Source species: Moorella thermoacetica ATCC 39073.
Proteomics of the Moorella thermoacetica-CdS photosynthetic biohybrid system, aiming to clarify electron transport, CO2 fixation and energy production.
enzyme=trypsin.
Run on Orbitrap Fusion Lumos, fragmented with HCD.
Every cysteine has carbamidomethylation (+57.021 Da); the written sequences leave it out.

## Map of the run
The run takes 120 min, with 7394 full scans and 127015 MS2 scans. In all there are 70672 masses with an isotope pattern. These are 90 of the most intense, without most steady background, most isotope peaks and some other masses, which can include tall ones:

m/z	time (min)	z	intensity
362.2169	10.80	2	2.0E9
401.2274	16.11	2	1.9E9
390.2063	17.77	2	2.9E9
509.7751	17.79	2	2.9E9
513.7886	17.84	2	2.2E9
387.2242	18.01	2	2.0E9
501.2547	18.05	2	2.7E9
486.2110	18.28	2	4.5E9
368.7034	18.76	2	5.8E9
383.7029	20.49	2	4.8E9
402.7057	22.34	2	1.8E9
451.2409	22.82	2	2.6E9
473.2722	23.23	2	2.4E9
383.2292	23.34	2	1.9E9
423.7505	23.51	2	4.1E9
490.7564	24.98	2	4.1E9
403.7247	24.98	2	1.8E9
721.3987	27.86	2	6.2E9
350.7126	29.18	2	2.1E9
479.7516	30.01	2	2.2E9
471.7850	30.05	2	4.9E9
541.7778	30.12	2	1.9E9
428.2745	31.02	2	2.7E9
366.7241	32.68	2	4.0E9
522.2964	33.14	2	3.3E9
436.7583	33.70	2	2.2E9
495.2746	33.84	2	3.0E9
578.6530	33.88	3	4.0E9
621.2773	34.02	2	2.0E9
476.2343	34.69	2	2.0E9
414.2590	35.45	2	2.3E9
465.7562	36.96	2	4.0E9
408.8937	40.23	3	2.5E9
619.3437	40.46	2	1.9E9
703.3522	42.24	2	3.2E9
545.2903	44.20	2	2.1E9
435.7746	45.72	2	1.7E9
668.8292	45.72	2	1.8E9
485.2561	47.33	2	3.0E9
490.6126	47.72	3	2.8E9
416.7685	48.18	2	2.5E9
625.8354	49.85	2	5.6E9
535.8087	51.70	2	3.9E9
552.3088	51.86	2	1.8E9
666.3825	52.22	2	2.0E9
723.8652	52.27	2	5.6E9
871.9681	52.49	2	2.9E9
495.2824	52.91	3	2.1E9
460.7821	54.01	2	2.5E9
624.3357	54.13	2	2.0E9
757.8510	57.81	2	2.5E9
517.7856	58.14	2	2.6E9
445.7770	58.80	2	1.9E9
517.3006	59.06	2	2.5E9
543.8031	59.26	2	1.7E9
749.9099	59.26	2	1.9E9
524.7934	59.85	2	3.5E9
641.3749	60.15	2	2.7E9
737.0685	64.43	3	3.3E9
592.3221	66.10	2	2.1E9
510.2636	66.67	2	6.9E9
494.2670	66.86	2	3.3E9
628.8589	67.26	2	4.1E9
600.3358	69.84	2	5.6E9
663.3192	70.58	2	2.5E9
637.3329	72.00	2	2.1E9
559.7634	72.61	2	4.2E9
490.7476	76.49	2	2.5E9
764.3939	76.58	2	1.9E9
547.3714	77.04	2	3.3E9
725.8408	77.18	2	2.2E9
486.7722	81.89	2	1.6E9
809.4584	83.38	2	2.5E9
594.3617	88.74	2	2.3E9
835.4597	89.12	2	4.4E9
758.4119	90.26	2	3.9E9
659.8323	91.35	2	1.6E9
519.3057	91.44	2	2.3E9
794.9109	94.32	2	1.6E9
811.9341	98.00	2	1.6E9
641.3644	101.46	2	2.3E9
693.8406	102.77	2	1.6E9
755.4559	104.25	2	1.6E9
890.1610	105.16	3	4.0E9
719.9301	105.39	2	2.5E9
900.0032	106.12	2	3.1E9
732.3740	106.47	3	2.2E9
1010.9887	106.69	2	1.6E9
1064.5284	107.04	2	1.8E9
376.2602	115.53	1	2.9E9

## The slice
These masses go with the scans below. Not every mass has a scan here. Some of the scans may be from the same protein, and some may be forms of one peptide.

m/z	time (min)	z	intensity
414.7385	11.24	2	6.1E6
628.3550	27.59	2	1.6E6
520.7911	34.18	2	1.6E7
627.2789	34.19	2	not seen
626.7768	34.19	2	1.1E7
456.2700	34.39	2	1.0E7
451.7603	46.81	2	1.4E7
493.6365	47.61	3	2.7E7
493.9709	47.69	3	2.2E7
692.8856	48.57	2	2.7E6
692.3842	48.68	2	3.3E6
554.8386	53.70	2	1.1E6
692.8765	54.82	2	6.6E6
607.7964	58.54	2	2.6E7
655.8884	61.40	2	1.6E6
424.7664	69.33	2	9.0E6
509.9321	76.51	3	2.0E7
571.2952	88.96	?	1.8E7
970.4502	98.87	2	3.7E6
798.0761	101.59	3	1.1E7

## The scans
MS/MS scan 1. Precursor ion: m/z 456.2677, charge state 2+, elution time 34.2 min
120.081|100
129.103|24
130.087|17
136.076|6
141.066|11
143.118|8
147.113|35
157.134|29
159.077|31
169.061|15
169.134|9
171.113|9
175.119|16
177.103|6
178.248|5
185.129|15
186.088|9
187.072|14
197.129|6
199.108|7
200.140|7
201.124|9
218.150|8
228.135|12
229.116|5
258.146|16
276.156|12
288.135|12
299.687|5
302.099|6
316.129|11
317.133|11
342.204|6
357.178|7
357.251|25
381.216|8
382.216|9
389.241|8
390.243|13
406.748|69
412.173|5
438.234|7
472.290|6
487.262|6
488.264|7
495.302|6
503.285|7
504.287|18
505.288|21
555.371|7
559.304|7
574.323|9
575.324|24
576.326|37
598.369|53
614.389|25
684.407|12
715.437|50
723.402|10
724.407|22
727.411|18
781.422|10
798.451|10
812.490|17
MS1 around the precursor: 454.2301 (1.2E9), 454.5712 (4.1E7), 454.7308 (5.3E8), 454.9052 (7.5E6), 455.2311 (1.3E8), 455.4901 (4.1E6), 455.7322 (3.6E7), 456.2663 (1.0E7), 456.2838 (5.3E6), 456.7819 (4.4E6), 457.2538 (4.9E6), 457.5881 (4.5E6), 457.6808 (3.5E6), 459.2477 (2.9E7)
Peptide call: ALEPNLVR - tentative
Fragment annotation: y(5) (598.369) | a(2) (157.134) | y(6) (727.411) | y(1) (175.119) | b(2) (185.129) | y(5)(2+) (299.687)

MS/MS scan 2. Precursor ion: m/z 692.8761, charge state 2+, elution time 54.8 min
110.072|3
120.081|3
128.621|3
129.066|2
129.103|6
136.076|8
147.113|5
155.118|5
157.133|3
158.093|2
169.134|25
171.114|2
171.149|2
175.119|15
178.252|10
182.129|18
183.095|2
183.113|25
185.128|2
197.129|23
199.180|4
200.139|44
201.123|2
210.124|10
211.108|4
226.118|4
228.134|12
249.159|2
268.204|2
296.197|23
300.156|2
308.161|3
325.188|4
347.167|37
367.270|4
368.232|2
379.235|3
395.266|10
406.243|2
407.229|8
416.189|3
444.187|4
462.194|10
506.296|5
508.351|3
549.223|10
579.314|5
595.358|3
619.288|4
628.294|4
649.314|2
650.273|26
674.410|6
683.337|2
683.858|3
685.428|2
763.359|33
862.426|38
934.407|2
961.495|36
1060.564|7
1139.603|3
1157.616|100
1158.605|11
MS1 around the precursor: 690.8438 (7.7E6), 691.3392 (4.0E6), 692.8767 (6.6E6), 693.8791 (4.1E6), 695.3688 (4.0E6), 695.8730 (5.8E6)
Peptide call: QVPVVVLTSN(+0.98)GDR - firm
Fragment annotation: y(11) (1157.616) | a(2) (200.139) | y(8) (862.426) | y(3) (347.167) | y(9) (961.495) | y(7) (763.359) | y(6) (650.273) | int. VP-CO (169.134) | int. VPV (296.197) | int. VP (197.129) | y(1) (175.119) | b(2) (228.134) | y(5) (549.223) | int. VPVV (395.266) | b(2)-H2O (210.124) | y(4) (462.194) | b(4)-NH3 (407.229) | y(10) (1060.564) | y(11)(2+) (579.314) | b(5)-NH3 (506.296) | y(4)-H2O (444.187) | b(2)-NH3 (211.108) | b(3) (325.188) | b(3)-NH3 (308.161) | int. PVVVL (508.351) | y(11)-H2O (1139.603) | y(1)-NH3 (158.093) | b(4)-H2O (406.243)

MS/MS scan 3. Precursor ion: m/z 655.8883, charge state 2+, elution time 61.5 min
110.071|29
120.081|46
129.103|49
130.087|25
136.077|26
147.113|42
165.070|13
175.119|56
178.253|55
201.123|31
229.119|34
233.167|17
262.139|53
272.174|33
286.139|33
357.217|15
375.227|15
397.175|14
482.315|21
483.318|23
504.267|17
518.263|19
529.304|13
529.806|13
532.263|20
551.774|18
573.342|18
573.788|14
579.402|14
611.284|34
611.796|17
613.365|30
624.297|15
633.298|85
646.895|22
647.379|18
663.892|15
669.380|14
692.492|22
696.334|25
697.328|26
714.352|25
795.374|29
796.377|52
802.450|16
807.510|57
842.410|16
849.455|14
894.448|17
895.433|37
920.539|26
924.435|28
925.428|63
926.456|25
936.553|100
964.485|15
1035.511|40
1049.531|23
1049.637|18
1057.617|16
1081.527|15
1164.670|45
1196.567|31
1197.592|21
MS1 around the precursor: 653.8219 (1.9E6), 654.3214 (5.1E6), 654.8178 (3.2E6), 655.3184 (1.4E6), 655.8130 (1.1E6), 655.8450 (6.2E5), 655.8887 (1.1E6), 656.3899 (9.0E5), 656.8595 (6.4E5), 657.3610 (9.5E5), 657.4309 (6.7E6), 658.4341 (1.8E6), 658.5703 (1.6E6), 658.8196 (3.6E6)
Peptide call: RPVLLIDEIDK - firm
Fragment annotation: b(8) (936.553) | b(7) (807.510) | y(2) (262.139) | y(1)-H2O (129.103) | b(10) (1164.670) | y(1) (147.113) | y(1)-NH3 (130.087) | b(6) (692.492) | b(9) (1049.637) | precursor-NH3(2+) (647.379) | y(4) (504.267) | y(9) (1057.617) | y(3)-H2O (357.217) | y(3) (375.227) | b(5) (579.402) | y(9)(2+) isotope (529.806) | y(9)(2+) (529.304)

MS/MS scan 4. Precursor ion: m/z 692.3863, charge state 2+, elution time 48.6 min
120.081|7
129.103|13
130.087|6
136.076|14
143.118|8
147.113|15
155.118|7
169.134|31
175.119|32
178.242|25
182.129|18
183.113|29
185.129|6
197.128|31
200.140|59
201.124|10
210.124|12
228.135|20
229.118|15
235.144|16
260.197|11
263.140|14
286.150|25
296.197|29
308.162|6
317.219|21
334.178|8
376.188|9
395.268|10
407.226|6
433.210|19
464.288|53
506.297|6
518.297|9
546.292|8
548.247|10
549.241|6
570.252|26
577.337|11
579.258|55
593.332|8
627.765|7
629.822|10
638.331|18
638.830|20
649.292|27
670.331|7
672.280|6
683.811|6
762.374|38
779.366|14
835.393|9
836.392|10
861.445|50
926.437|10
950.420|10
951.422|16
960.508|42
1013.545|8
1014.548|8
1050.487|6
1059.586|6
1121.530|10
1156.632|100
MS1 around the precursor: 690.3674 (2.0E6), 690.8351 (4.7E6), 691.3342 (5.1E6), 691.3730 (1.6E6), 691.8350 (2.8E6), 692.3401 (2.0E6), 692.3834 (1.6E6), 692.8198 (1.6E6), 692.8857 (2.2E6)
Compared with scan 2, this peptide measures about 0.98 Da lighter. Shared peaks include that scan's b(2) and y(1). Shifted by that mass: that scan's y(5) to 548.247, y(6) to 649.292, y(7) to 762.374, y(8) to 861.445, y(9) to 960.508.
Peptide call: QVPVVVLTSNGDR - firm
Fragment annotation: y(11) (1156.632) | a(2) (200.140) | y(8) (861.445) | y(9) (960.508) | y(7) (762.374) | y(1) (175.119) | int. VPV (296.197) | y(6) (649.292) | b(2) (228.135) | b(2)-H2O (210.124) | y(5) (548.247) | int. VPVV (395.268) | b(3)-NH3 (308.162) | b(4)-NH3 (407.226) | b(5)-NH3 (506.297) | y(10) (1059.586)

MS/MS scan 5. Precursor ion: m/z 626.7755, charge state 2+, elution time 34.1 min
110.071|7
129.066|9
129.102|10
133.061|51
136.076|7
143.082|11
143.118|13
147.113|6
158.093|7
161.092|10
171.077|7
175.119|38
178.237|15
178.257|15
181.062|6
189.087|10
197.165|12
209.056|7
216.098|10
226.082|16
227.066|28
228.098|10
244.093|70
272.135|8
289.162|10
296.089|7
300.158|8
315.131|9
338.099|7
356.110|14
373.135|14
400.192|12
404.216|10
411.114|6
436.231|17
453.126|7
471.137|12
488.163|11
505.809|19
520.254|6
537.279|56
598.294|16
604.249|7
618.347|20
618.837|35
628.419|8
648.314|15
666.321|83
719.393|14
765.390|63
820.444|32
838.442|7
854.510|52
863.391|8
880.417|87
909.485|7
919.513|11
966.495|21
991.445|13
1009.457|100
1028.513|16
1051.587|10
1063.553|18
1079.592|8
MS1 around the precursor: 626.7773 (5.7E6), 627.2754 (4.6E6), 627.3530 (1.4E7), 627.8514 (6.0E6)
Peptide call: DQEDVETFNR - firm
Fragment annotation: y(8) (1009.457) | y(7) (880.417) | y(5) (666.321) | b(2) (244.093) | y(6) (765.390) | y(4) (537.279) | y(1) (175.119) | b(2)-NH3 (227.066) | y(3) (436.231) | b(2)-H2O (226.082) | y(5)-H2O (648.314) | b(3)-NH3 (356.110) | b(3) (373.135) | y(8)-H2O (991.445) | b(4)-NH3 (471.137) | b(4) (488.163) | a(2) (216.098) | y(2) (289.162) | y(7)-NH3 (863.391) | y(2)-NH3 (272.135) | y(1)-NH3 (158.093) | y(4)-NH3 (520.254)
Probable co-eluting peptide: STGSVTTTIDAAK (2+), giving y(1) (147.113) | b(2) (189.087) | y(4) (404.216) | y(6) (618.347) | y(7) (719.393) | y(8) (820.444) | y(9) (919.513)

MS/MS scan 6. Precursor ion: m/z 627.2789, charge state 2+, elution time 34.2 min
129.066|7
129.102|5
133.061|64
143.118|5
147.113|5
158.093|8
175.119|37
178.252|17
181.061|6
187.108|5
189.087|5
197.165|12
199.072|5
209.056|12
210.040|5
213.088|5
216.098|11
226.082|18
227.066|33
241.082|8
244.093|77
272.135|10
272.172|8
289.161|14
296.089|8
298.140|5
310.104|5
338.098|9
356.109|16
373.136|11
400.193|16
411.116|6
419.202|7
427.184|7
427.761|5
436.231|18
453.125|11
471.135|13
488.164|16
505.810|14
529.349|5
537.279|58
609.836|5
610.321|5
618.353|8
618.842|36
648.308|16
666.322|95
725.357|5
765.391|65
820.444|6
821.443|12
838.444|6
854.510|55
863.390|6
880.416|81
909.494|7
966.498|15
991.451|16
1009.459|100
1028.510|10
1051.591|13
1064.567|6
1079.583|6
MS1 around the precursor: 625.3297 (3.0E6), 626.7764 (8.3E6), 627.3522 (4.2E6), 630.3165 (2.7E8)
Peptide call: DQEDVETFNR selected as M+1 - firm
Fragment annotation: y(8) (1009.459) | y(5) (666.322) | y(7) (880.416) | b(2) (244.093) | y(6) (765.391) | y(4) (537.279) | y(1) (175.119) | b(2)-NH3 (227.066) | y(3) (436.231) | b(2)-H2O (226.082) | b(3)-NH3 (356.109) | y(8)-H2O (991.451) | y(5)-H2O (648.308) | b(4) (488.164) | y(2) (289.161) | b(4)-NH3 (471.135) | a(2) (216.098) | b(3) (373.136) | y(2)-NH3 (272.135) | y(1)-NH3 (158.093) | y(3)-NH3 (419.202) | y(7)-NH3 (863.390)

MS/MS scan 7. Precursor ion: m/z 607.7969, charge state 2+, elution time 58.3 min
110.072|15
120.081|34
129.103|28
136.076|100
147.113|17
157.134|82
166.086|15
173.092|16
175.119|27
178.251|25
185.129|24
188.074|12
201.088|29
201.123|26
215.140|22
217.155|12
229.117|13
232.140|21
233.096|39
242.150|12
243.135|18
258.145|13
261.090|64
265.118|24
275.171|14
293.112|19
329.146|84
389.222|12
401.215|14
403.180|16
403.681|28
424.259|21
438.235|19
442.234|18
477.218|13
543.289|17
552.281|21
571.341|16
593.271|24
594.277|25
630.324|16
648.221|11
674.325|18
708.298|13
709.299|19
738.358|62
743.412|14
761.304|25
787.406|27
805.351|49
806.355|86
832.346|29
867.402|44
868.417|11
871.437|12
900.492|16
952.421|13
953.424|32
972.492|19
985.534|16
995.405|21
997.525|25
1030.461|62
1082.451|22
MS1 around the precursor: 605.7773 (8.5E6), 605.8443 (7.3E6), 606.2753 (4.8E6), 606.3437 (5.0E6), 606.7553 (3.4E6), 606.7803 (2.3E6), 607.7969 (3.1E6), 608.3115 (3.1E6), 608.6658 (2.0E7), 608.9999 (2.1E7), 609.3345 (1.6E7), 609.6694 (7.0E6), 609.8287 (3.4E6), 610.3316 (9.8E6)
Peptide call: ALYEWNYQK - firm
Fragment annotation: imm. Y (136.076) | a(2) (157.134) | y(7) (1030.461) | y(5) (738.358) | y(6) (867.402) | y(1)-H2O (129.103) | b(2) (185.129) | y(4) (552.281) | y(3) (438.235) | y(1) (147.113) | y(2) (275.171) | y(2)-NH3 (258.145)
Probable co-eluting peptide: MEFPDAMSER (2+), giving y(1) (175.119) | b(2) (261.090) | y(5) (593.271) | y(6) (708.298) | y(7) (805.351) | y(8) (952.421)

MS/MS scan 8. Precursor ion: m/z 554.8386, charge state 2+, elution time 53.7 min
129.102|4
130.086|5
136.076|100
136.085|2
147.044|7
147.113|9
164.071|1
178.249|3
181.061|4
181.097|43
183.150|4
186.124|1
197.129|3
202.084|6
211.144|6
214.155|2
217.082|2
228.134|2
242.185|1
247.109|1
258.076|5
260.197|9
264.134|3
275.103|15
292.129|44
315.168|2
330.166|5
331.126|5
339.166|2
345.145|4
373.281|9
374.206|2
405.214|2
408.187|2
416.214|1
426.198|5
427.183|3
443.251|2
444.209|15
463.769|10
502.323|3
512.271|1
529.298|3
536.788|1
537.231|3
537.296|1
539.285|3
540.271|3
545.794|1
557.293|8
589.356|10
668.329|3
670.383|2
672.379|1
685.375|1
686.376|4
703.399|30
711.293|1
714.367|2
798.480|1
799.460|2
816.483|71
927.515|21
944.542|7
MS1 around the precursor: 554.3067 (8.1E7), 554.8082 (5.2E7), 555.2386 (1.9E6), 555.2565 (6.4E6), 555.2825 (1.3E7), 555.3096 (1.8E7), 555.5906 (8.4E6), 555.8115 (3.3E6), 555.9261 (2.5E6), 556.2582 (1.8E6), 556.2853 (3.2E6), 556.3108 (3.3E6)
Peptide call: none found

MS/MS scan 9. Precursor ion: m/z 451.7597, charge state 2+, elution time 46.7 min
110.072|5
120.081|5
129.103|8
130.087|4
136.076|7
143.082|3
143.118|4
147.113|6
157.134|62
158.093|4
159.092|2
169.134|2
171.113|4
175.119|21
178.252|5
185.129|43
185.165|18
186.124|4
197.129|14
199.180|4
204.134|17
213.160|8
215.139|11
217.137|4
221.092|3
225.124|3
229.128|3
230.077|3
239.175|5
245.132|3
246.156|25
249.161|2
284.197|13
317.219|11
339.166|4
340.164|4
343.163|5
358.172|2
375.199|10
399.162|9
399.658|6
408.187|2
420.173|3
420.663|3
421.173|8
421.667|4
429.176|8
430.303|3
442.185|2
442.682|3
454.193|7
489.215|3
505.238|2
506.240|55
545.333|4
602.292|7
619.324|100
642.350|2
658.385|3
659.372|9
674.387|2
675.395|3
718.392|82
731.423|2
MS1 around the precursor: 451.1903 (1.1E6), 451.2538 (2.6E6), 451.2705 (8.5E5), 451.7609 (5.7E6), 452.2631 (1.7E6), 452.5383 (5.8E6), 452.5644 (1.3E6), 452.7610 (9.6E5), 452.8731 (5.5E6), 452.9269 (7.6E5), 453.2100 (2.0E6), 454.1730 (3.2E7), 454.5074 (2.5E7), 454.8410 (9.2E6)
Peptide call: ALVLMEAR - firm
Fragment annotation: y(5) (619.324) | y(6) (718.392) | a(2) (157.134) | y(4) (506.240) | b(2) (185.129) | y(2) (246.156) | y(1) (175.119) | int. LV-CO (185.165) | b(3) (284.197) | y(3) (375.199) | int. LV (213.160) | y(5)-NH3 (602.292) | y(1)-NH3 (158.093) | int. LM-CO (217.137) | y(2)-NH3 (229.128) | y(4)-NH3 (489.215) | int. LM (245.132) | y(3)-NH3 (358.172)
Probable co-eluting peptide: ELNDILGK (2+), giving y(1) (147.113) | y(2) (204.134) | y(3) (317.219) | y(4) (430.303) | y(5) (545.333) | y(6) (659.372)

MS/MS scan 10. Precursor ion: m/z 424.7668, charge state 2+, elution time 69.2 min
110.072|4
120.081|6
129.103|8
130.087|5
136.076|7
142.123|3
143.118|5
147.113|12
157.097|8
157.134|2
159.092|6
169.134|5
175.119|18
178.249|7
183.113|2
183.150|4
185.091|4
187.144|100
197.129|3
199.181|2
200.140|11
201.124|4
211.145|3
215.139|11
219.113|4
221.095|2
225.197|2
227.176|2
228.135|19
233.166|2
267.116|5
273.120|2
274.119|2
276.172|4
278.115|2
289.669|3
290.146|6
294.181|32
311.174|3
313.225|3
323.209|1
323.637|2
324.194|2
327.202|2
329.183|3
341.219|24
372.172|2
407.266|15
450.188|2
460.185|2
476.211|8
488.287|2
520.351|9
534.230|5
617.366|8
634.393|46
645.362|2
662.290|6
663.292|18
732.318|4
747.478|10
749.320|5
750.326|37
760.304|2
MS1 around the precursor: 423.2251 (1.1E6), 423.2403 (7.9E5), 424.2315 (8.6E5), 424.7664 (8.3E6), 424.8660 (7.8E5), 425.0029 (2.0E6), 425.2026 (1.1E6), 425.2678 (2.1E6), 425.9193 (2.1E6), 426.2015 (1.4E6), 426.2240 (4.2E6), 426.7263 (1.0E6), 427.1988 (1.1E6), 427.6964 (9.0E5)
Peptide call: TLNLLFK - firm
Fragment annotation: a(2) (187.144) | y(5) (634.393) | y(2) (294.181) | int. LNL (341.219) | int. LN (228.135) | y(3) (407.266) | y(1) (147.113) | b(2) (215.139) | int. LN-CO (200.140) | y(6) (747.478) | y(4) (520.351) | y(5)-NH3 (617.366) | y(1)-H2O (129.103) | imm. F (120.081) | y(1)-NH3 (130.087) | y(2)-H2O (276.172) | b(3) (329.183) | b(3)-H2O (311.174) | b(2)-H2O (197.129) | int. NLLF (488.287) | int. LL (227.176) | int. LL-CO (199.181)

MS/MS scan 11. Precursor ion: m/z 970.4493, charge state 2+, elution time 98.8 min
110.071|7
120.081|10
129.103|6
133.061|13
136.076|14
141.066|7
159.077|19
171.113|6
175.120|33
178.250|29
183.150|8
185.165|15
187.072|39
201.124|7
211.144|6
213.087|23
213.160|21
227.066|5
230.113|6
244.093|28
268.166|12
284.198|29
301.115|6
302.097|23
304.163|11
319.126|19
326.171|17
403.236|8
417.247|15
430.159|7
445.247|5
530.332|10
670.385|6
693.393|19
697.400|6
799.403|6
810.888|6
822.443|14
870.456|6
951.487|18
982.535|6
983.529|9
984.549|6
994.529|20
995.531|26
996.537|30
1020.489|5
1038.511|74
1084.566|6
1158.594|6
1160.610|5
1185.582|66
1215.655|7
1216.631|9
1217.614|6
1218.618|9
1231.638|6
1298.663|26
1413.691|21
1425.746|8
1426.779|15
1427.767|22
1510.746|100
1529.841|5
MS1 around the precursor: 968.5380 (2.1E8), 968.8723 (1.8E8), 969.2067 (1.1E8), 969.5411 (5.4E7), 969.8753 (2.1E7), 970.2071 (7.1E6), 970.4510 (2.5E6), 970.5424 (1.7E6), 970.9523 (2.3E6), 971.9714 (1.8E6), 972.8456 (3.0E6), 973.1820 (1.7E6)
Peptide call: GEDQPDLFSEEYLLER - firm
Fragment annotation: y(12) (1510.746) | y(8) (1038.511) | y(9) (1185.582) | b(2) (187.072) | y(1) (175.120) | int. DQ (244.093) | y(10) (1298.663) | b(3) (302.097) | int. PD (213.087) | y(11) (1413.691) | a(2) (159.077) | y(5) (693.393) | y(7) (951.487) | int. PDL (326.171) | y(3) (417.247) | imm. Y (136.076) | y(6) (822.443) | y(2) (304.163) | imm. F (120.081) | y(4) (530.332) | b(4) (430.159)

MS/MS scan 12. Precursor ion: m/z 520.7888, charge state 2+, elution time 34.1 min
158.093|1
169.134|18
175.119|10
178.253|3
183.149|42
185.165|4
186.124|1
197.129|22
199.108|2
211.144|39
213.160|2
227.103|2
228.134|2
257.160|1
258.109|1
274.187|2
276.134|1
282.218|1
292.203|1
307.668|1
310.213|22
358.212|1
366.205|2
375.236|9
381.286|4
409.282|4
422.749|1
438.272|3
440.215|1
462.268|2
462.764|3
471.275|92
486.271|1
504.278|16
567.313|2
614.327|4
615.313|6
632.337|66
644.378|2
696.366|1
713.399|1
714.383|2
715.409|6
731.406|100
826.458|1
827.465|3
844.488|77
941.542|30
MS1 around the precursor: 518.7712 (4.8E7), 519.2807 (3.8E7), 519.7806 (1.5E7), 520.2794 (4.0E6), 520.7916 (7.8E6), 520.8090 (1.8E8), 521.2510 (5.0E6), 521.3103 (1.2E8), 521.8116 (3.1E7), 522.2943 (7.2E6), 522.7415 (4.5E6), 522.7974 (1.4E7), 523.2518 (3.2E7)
Peptide call: VPEAGEVLAR - good
Fragment annotation: b(2) (197.129) | a(2) (169.134) | y(1) (175.119) | y(7) (715.409) | y(6) (644.378) | y(1)-NH3 (158.093) | y(7)(2+) (358.212)
Probable co-eluting peptide: VPLVQETVR (2+), giving y(2) (274.187) | b(3) (310.213) | y(3) (375.236) | b(4) (409.282) | y(4) (504.278) | y(5) (632.337) | y(6) (731.406) | y(7) (844.488) | y(8) (941.542)

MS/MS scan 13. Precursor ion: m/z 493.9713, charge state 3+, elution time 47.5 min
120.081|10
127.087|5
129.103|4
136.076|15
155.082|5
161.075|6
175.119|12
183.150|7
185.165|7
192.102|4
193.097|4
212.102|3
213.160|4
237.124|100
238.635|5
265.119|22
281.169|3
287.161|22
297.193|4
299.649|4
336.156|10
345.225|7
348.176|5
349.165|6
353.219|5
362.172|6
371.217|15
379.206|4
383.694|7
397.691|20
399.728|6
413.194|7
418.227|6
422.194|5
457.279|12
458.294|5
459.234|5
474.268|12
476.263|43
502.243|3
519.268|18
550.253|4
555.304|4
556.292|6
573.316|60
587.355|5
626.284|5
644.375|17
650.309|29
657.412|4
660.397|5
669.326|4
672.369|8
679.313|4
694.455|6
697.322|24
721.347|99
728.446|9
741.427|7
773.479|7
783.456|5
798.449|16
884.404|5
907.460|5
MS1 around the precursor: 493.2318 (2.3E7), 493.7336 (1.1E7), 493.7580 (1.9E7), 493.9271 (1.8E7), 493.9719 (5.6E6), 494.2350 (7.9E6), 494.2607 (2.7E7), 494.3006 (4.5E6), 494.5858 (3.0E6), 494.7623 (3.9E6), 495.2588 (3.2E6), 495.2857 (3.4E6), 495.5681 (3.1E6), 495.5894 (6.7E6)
Peptide call: LEKPLLISGAPGVGK selected as M+1 - tentative
Fragment annotation: y(5) (457.279) | y(8) (672.369) | b(6) (694.455) | b(3)-H2O (353.219) | y(1)-H2O (129.103)

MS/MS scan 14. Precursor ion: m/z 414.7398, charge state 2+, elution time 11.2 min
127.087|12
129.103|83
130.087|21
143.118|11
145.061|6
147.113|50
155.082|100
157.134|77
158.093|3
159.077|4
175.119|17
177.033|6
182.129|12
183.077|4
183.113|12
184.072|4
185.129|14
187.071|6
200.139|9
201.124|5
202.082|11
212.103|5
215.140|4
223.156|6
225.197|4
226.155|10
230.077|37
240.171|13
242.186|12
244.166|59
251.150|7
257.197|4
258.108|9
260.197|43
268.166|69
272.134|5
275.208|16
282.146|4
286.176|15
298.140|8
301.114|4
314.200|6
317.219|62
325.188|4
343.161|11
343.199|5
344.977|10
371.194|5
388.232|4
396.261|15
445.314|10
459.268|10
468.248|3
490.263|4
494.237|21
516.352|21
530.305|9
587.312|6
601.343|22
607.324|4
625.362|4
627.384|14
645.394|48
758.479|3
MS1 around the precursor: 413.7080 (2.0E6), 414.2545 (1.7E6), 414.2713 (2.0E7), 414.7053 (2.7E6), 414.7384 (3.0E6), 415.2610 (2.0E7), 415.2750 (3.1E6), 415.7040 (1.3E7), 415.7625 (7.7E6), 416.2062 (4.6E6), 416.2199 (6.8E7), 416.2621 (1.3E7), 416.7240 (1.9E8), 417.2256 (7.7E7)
Peptide call: QVAAAVNR - good
Fragment annotation: y(6) (601.343) | y(1) (175.119) | y(4) (459.268) | a(2) (200.139) | y(5) (530.305) | y(2)-NH3 (272.134) | y(3) (388.232) | b(3)-NH3 (282.146) | y(1)-NH3 (158.093)
Probable co-eluting peptide: AIEAGLKK (2+), giving y(1) (147.113) | b(2) (185.129) | y(2) (275.208) | y(4) (445.314) | y(5) (516.352) | y(6) (645.394) | y(7) (758.479)

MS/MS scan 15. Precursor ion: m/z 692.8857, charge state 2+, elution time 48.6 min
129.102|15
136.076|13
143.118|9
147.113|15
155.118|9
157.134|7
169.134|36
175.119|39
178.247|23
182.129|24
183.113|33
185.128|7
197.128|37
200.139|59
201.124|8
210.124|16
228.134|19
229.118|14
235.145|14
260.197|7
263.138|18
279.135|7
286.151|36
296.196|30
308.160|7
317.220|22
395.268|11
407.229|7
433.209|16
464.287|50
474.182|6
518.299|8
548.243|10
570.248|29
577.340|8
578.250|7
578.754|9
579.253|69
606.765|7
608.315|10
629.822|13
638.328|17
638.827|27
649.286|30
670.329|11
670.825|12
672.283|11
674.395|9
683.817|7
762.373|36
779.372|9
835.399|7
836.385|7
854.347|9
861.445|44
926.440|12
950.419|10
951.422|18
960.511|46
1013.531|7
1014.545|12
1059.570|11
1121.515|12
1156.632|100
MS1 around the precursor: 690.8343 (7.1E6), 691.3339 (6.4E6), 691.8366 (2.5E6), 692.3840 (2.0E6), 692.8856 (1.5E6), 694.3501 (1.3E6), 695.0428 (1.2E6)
Peptide call: QVPVVVLTSNGDR selected as M+1 - firm
Fragment annotation: y(11) (1156.632) | a(2) (200.139) | y(9) (960.511) | y(8) (861.445) | y(1) (175.119) | y(7) (762.373) | y(6) (649.286) | int. VPV (296.196) | b(2) (228.134) | b(2)-H2O (210.124) | int. VPVV (395.268) | y(10) (1059.570) | y(5) (548.243) | b(4)-NH3 (407.229) | b(3)-NH3 (308.160)

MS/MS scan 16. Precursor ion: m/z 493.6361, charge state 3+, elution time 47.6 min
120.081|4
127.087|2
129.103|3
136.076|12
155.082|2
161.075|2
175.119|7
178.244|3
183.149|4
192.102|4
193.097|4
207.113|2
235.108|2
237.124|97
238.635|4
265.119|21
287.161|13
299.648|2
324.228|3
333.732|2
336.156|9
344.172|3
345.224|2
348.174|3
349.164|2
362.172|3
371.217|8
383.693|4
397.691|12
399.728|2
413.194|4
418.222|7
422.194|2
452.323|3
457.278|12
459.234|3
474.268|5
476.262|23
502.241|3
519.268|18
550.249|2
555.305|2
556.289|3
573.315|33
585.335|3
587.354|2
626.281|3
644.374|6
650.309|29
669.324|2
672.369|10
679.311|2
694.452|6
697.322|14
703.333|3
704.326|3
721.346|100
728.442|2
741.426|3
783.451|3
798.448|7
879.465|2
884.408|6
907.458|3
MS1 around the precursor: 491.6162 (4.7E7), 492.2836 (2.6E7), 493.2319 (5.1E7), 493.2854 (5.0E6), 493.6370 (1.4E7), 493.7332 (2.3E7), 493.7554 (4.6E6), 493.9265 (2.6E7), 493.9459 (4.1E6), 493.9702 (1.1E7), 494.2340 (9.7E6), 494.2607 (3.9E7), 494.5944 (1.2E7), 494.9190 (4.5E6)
Peptide call: LEKPLLISGAPGVGK - good
Fragment annotation: y(5) (457.278) | y(8) (672.369) | b(6) (694.452) | y(7) (585.335) | y(1)-H2O (129.103)
Probable co-eluting peptide: TYAMTGWR (2+), giving y(1) (175.119) | b(2) (265.119) | b(3) (336.156) | y(3) (418.222) | y(4) (519.268) | y(5) (650.309) | y(6) (721.346) | y(7) (884.408)

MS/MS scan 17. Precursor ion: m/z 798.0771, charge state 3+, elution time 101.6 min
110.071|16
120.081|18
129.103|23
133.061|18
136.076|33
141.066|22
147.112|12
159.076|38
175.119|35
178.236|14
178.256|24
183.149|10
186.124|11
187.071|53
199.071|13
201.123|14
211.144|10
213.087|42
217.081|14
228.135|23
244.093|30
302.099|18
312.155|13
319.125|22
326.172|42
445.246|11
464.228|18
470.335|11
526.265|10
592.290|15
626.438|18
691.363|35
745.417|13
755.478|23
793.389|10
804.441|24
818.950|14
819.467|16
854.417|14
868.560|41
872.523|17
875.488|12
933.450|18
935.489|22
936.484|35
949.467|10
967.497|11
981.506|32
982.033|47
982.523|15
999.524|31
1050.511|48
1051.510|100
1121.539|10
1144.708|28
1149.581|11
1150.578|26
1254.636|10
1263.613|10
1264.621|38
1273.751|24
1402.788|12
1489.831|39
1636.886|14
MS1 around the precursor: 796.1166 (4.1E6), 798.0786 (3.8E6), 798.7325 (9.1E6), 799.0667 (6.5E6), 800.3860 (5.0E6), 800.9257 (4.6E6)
Peptide call: GEDQPDLFSEEYLLERPLLK selected as M+1 - firm
Fragment annotation: b(2) (187.071) | int. PDL (326.172) | y(7) (868.560) | y(12) (1489.831) | a(2) (159.076) | imm. Y (136.076) | y(9) (1144.708) | y(10) (1273.751) | y(6) (755.478) | y(1)-H2O (129.103) | b(3) (302.099) | y(5) (626.438) | imm. F (120.081) | y(13)(2+) (818.950) | y(13) (1636.886) | y(12)(2+) (745.417) | y(11) (1402.788) | y(14)(2+) (875.488) | y(1) (147.112) | y(4) (470.335)

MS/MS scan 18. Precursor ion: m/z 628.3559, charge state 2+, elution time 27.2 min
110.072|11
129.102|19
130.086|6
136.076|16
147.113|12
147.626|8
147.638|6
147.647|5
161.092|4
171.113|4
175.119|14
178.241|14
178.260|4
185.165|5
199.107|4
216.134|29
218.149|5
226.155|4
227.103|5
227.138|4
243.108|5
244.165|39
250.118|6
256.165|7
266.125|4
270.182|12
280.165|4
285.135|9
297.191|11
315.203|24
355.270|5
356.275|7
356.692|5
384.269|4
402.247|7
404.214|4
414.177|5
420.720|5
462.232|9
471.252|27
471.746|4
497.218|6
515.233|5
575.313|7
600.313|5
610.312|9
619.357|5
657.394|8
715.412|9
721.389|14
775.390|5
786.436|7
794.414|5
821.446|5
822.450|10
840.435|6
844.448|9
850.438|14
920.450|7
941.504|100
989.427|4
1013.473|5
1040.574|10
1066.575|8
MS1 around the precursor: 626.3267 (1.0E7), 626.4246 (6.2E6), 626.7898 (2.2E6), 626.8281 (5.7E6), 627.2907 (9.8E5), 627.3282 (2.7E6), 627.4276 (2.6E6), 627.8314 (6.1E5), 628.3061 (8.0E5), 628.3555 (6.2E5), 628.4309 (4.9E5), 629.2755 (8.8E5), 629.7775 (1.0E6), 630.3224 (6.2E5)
Peptide call: SKVPEAGEVLAR - good
Fragment annotation: y(9) (941.504) | b(2) (216.134) | y(9)(2+) (471.252) | b(3) (315.203) | y(1) (175.119) | b(3)-H2O (297.191) | y(10) (1040.574) | y(8) (844.448) | y(7) (715.412) | b(2)-NH3 (199.107)

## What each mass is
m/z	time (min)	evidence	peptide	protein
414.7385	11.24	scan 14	QVAAAVNR	ATPase associated with various cellular activities, AAA_5 (Q2RK97)
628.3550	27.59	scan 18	SKVPEAGEVLAR	ATPase associated with various cellular activities, AAA_5 (Q2RK97)
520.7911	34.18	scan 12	VPEAGEVLAR	ATPase associated with various cellular activities, AAA_5 (Q2RK97)
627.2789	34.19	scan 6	DQEDVETFNR selected as M+1	ATPase associated with various cellular activities, AAA_5 (Q2RK97)
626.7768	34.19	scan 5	DQEDVETFNR	ATPase associated with various cellular activities, AAA_5 (Q2RK97)
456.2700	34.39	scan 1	ALEPNLVR (only a guess)	ATPase associated with various cellular activities, AAA_5 (Q2RK97), if the peptide is right
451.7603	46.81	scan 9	ALVLMEAR	ATPase associated with various cellular activities, AAA_5 (Q2RK97)
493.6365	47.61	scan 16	LEKPLLISGAPGVGK	ATPase associated with various cellular activities, AAA_5 (Q2RK97)
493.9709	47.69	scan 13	LEKPLLISGAPGVGK selected as M+1 (only a guess)	ATPase associated with various cellular activities, AAA_5 (Q2RK97), if the peptide is right
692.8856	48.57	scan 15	QVPVVVLTSNGDR selected as M+1	ATPase associated with various cellular activities, AAA_5 (Q2RK97)
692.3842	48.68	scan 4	QVPVVVLTSNGDR	ATPase associated with various cellular activities, AAA_5 (Q2RK97)
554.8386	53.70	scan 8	unassigned	-
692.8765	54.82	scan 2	QVPVVVLTSN(+0.98)GDR	ATPase associated with various cellular activities, AAA_5 (Q2RK97)
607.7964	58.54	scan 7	ALYEWNYQK	ATPase associated with various cellular activities, AAA_5 (Q2RK97)
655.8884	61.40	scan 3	RPVLLIDEIDK	ATPase associated with various cellular activities, AAA_5 (Q2RK97)
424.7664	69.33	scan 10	TLNLLFK	ATPase associated with various cellular activities, AAA_5 (Q2RK97)
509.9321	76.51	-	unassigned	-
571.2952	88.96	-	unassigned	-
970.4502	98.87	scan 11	GEDQPDLFSEEYLLER	ATPase associated with various cellular activities, AAA_5 (Q2RK97)
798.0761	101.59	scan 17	GEDQPDLFSEEYLLERPLLK selected as M+1	ATPase associated with various cellular activities, AAA_5 (Q2RK97)

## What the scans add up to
- Scans 2, 3, 4, 5, 6, 7, 9, 10, 11, 12, 14, 15, 16, 17 and 18: 12 peptides of ATPase associated with various cellular activities, AAA_5 (Moth_0825, Q2RK97). These scans cover residues 38-52, 81-89, 104-123, 130-140, 170-182, 211-230, 252-259 and 269-285 of its 300 residues. Scans 1 and 13 may belong here too.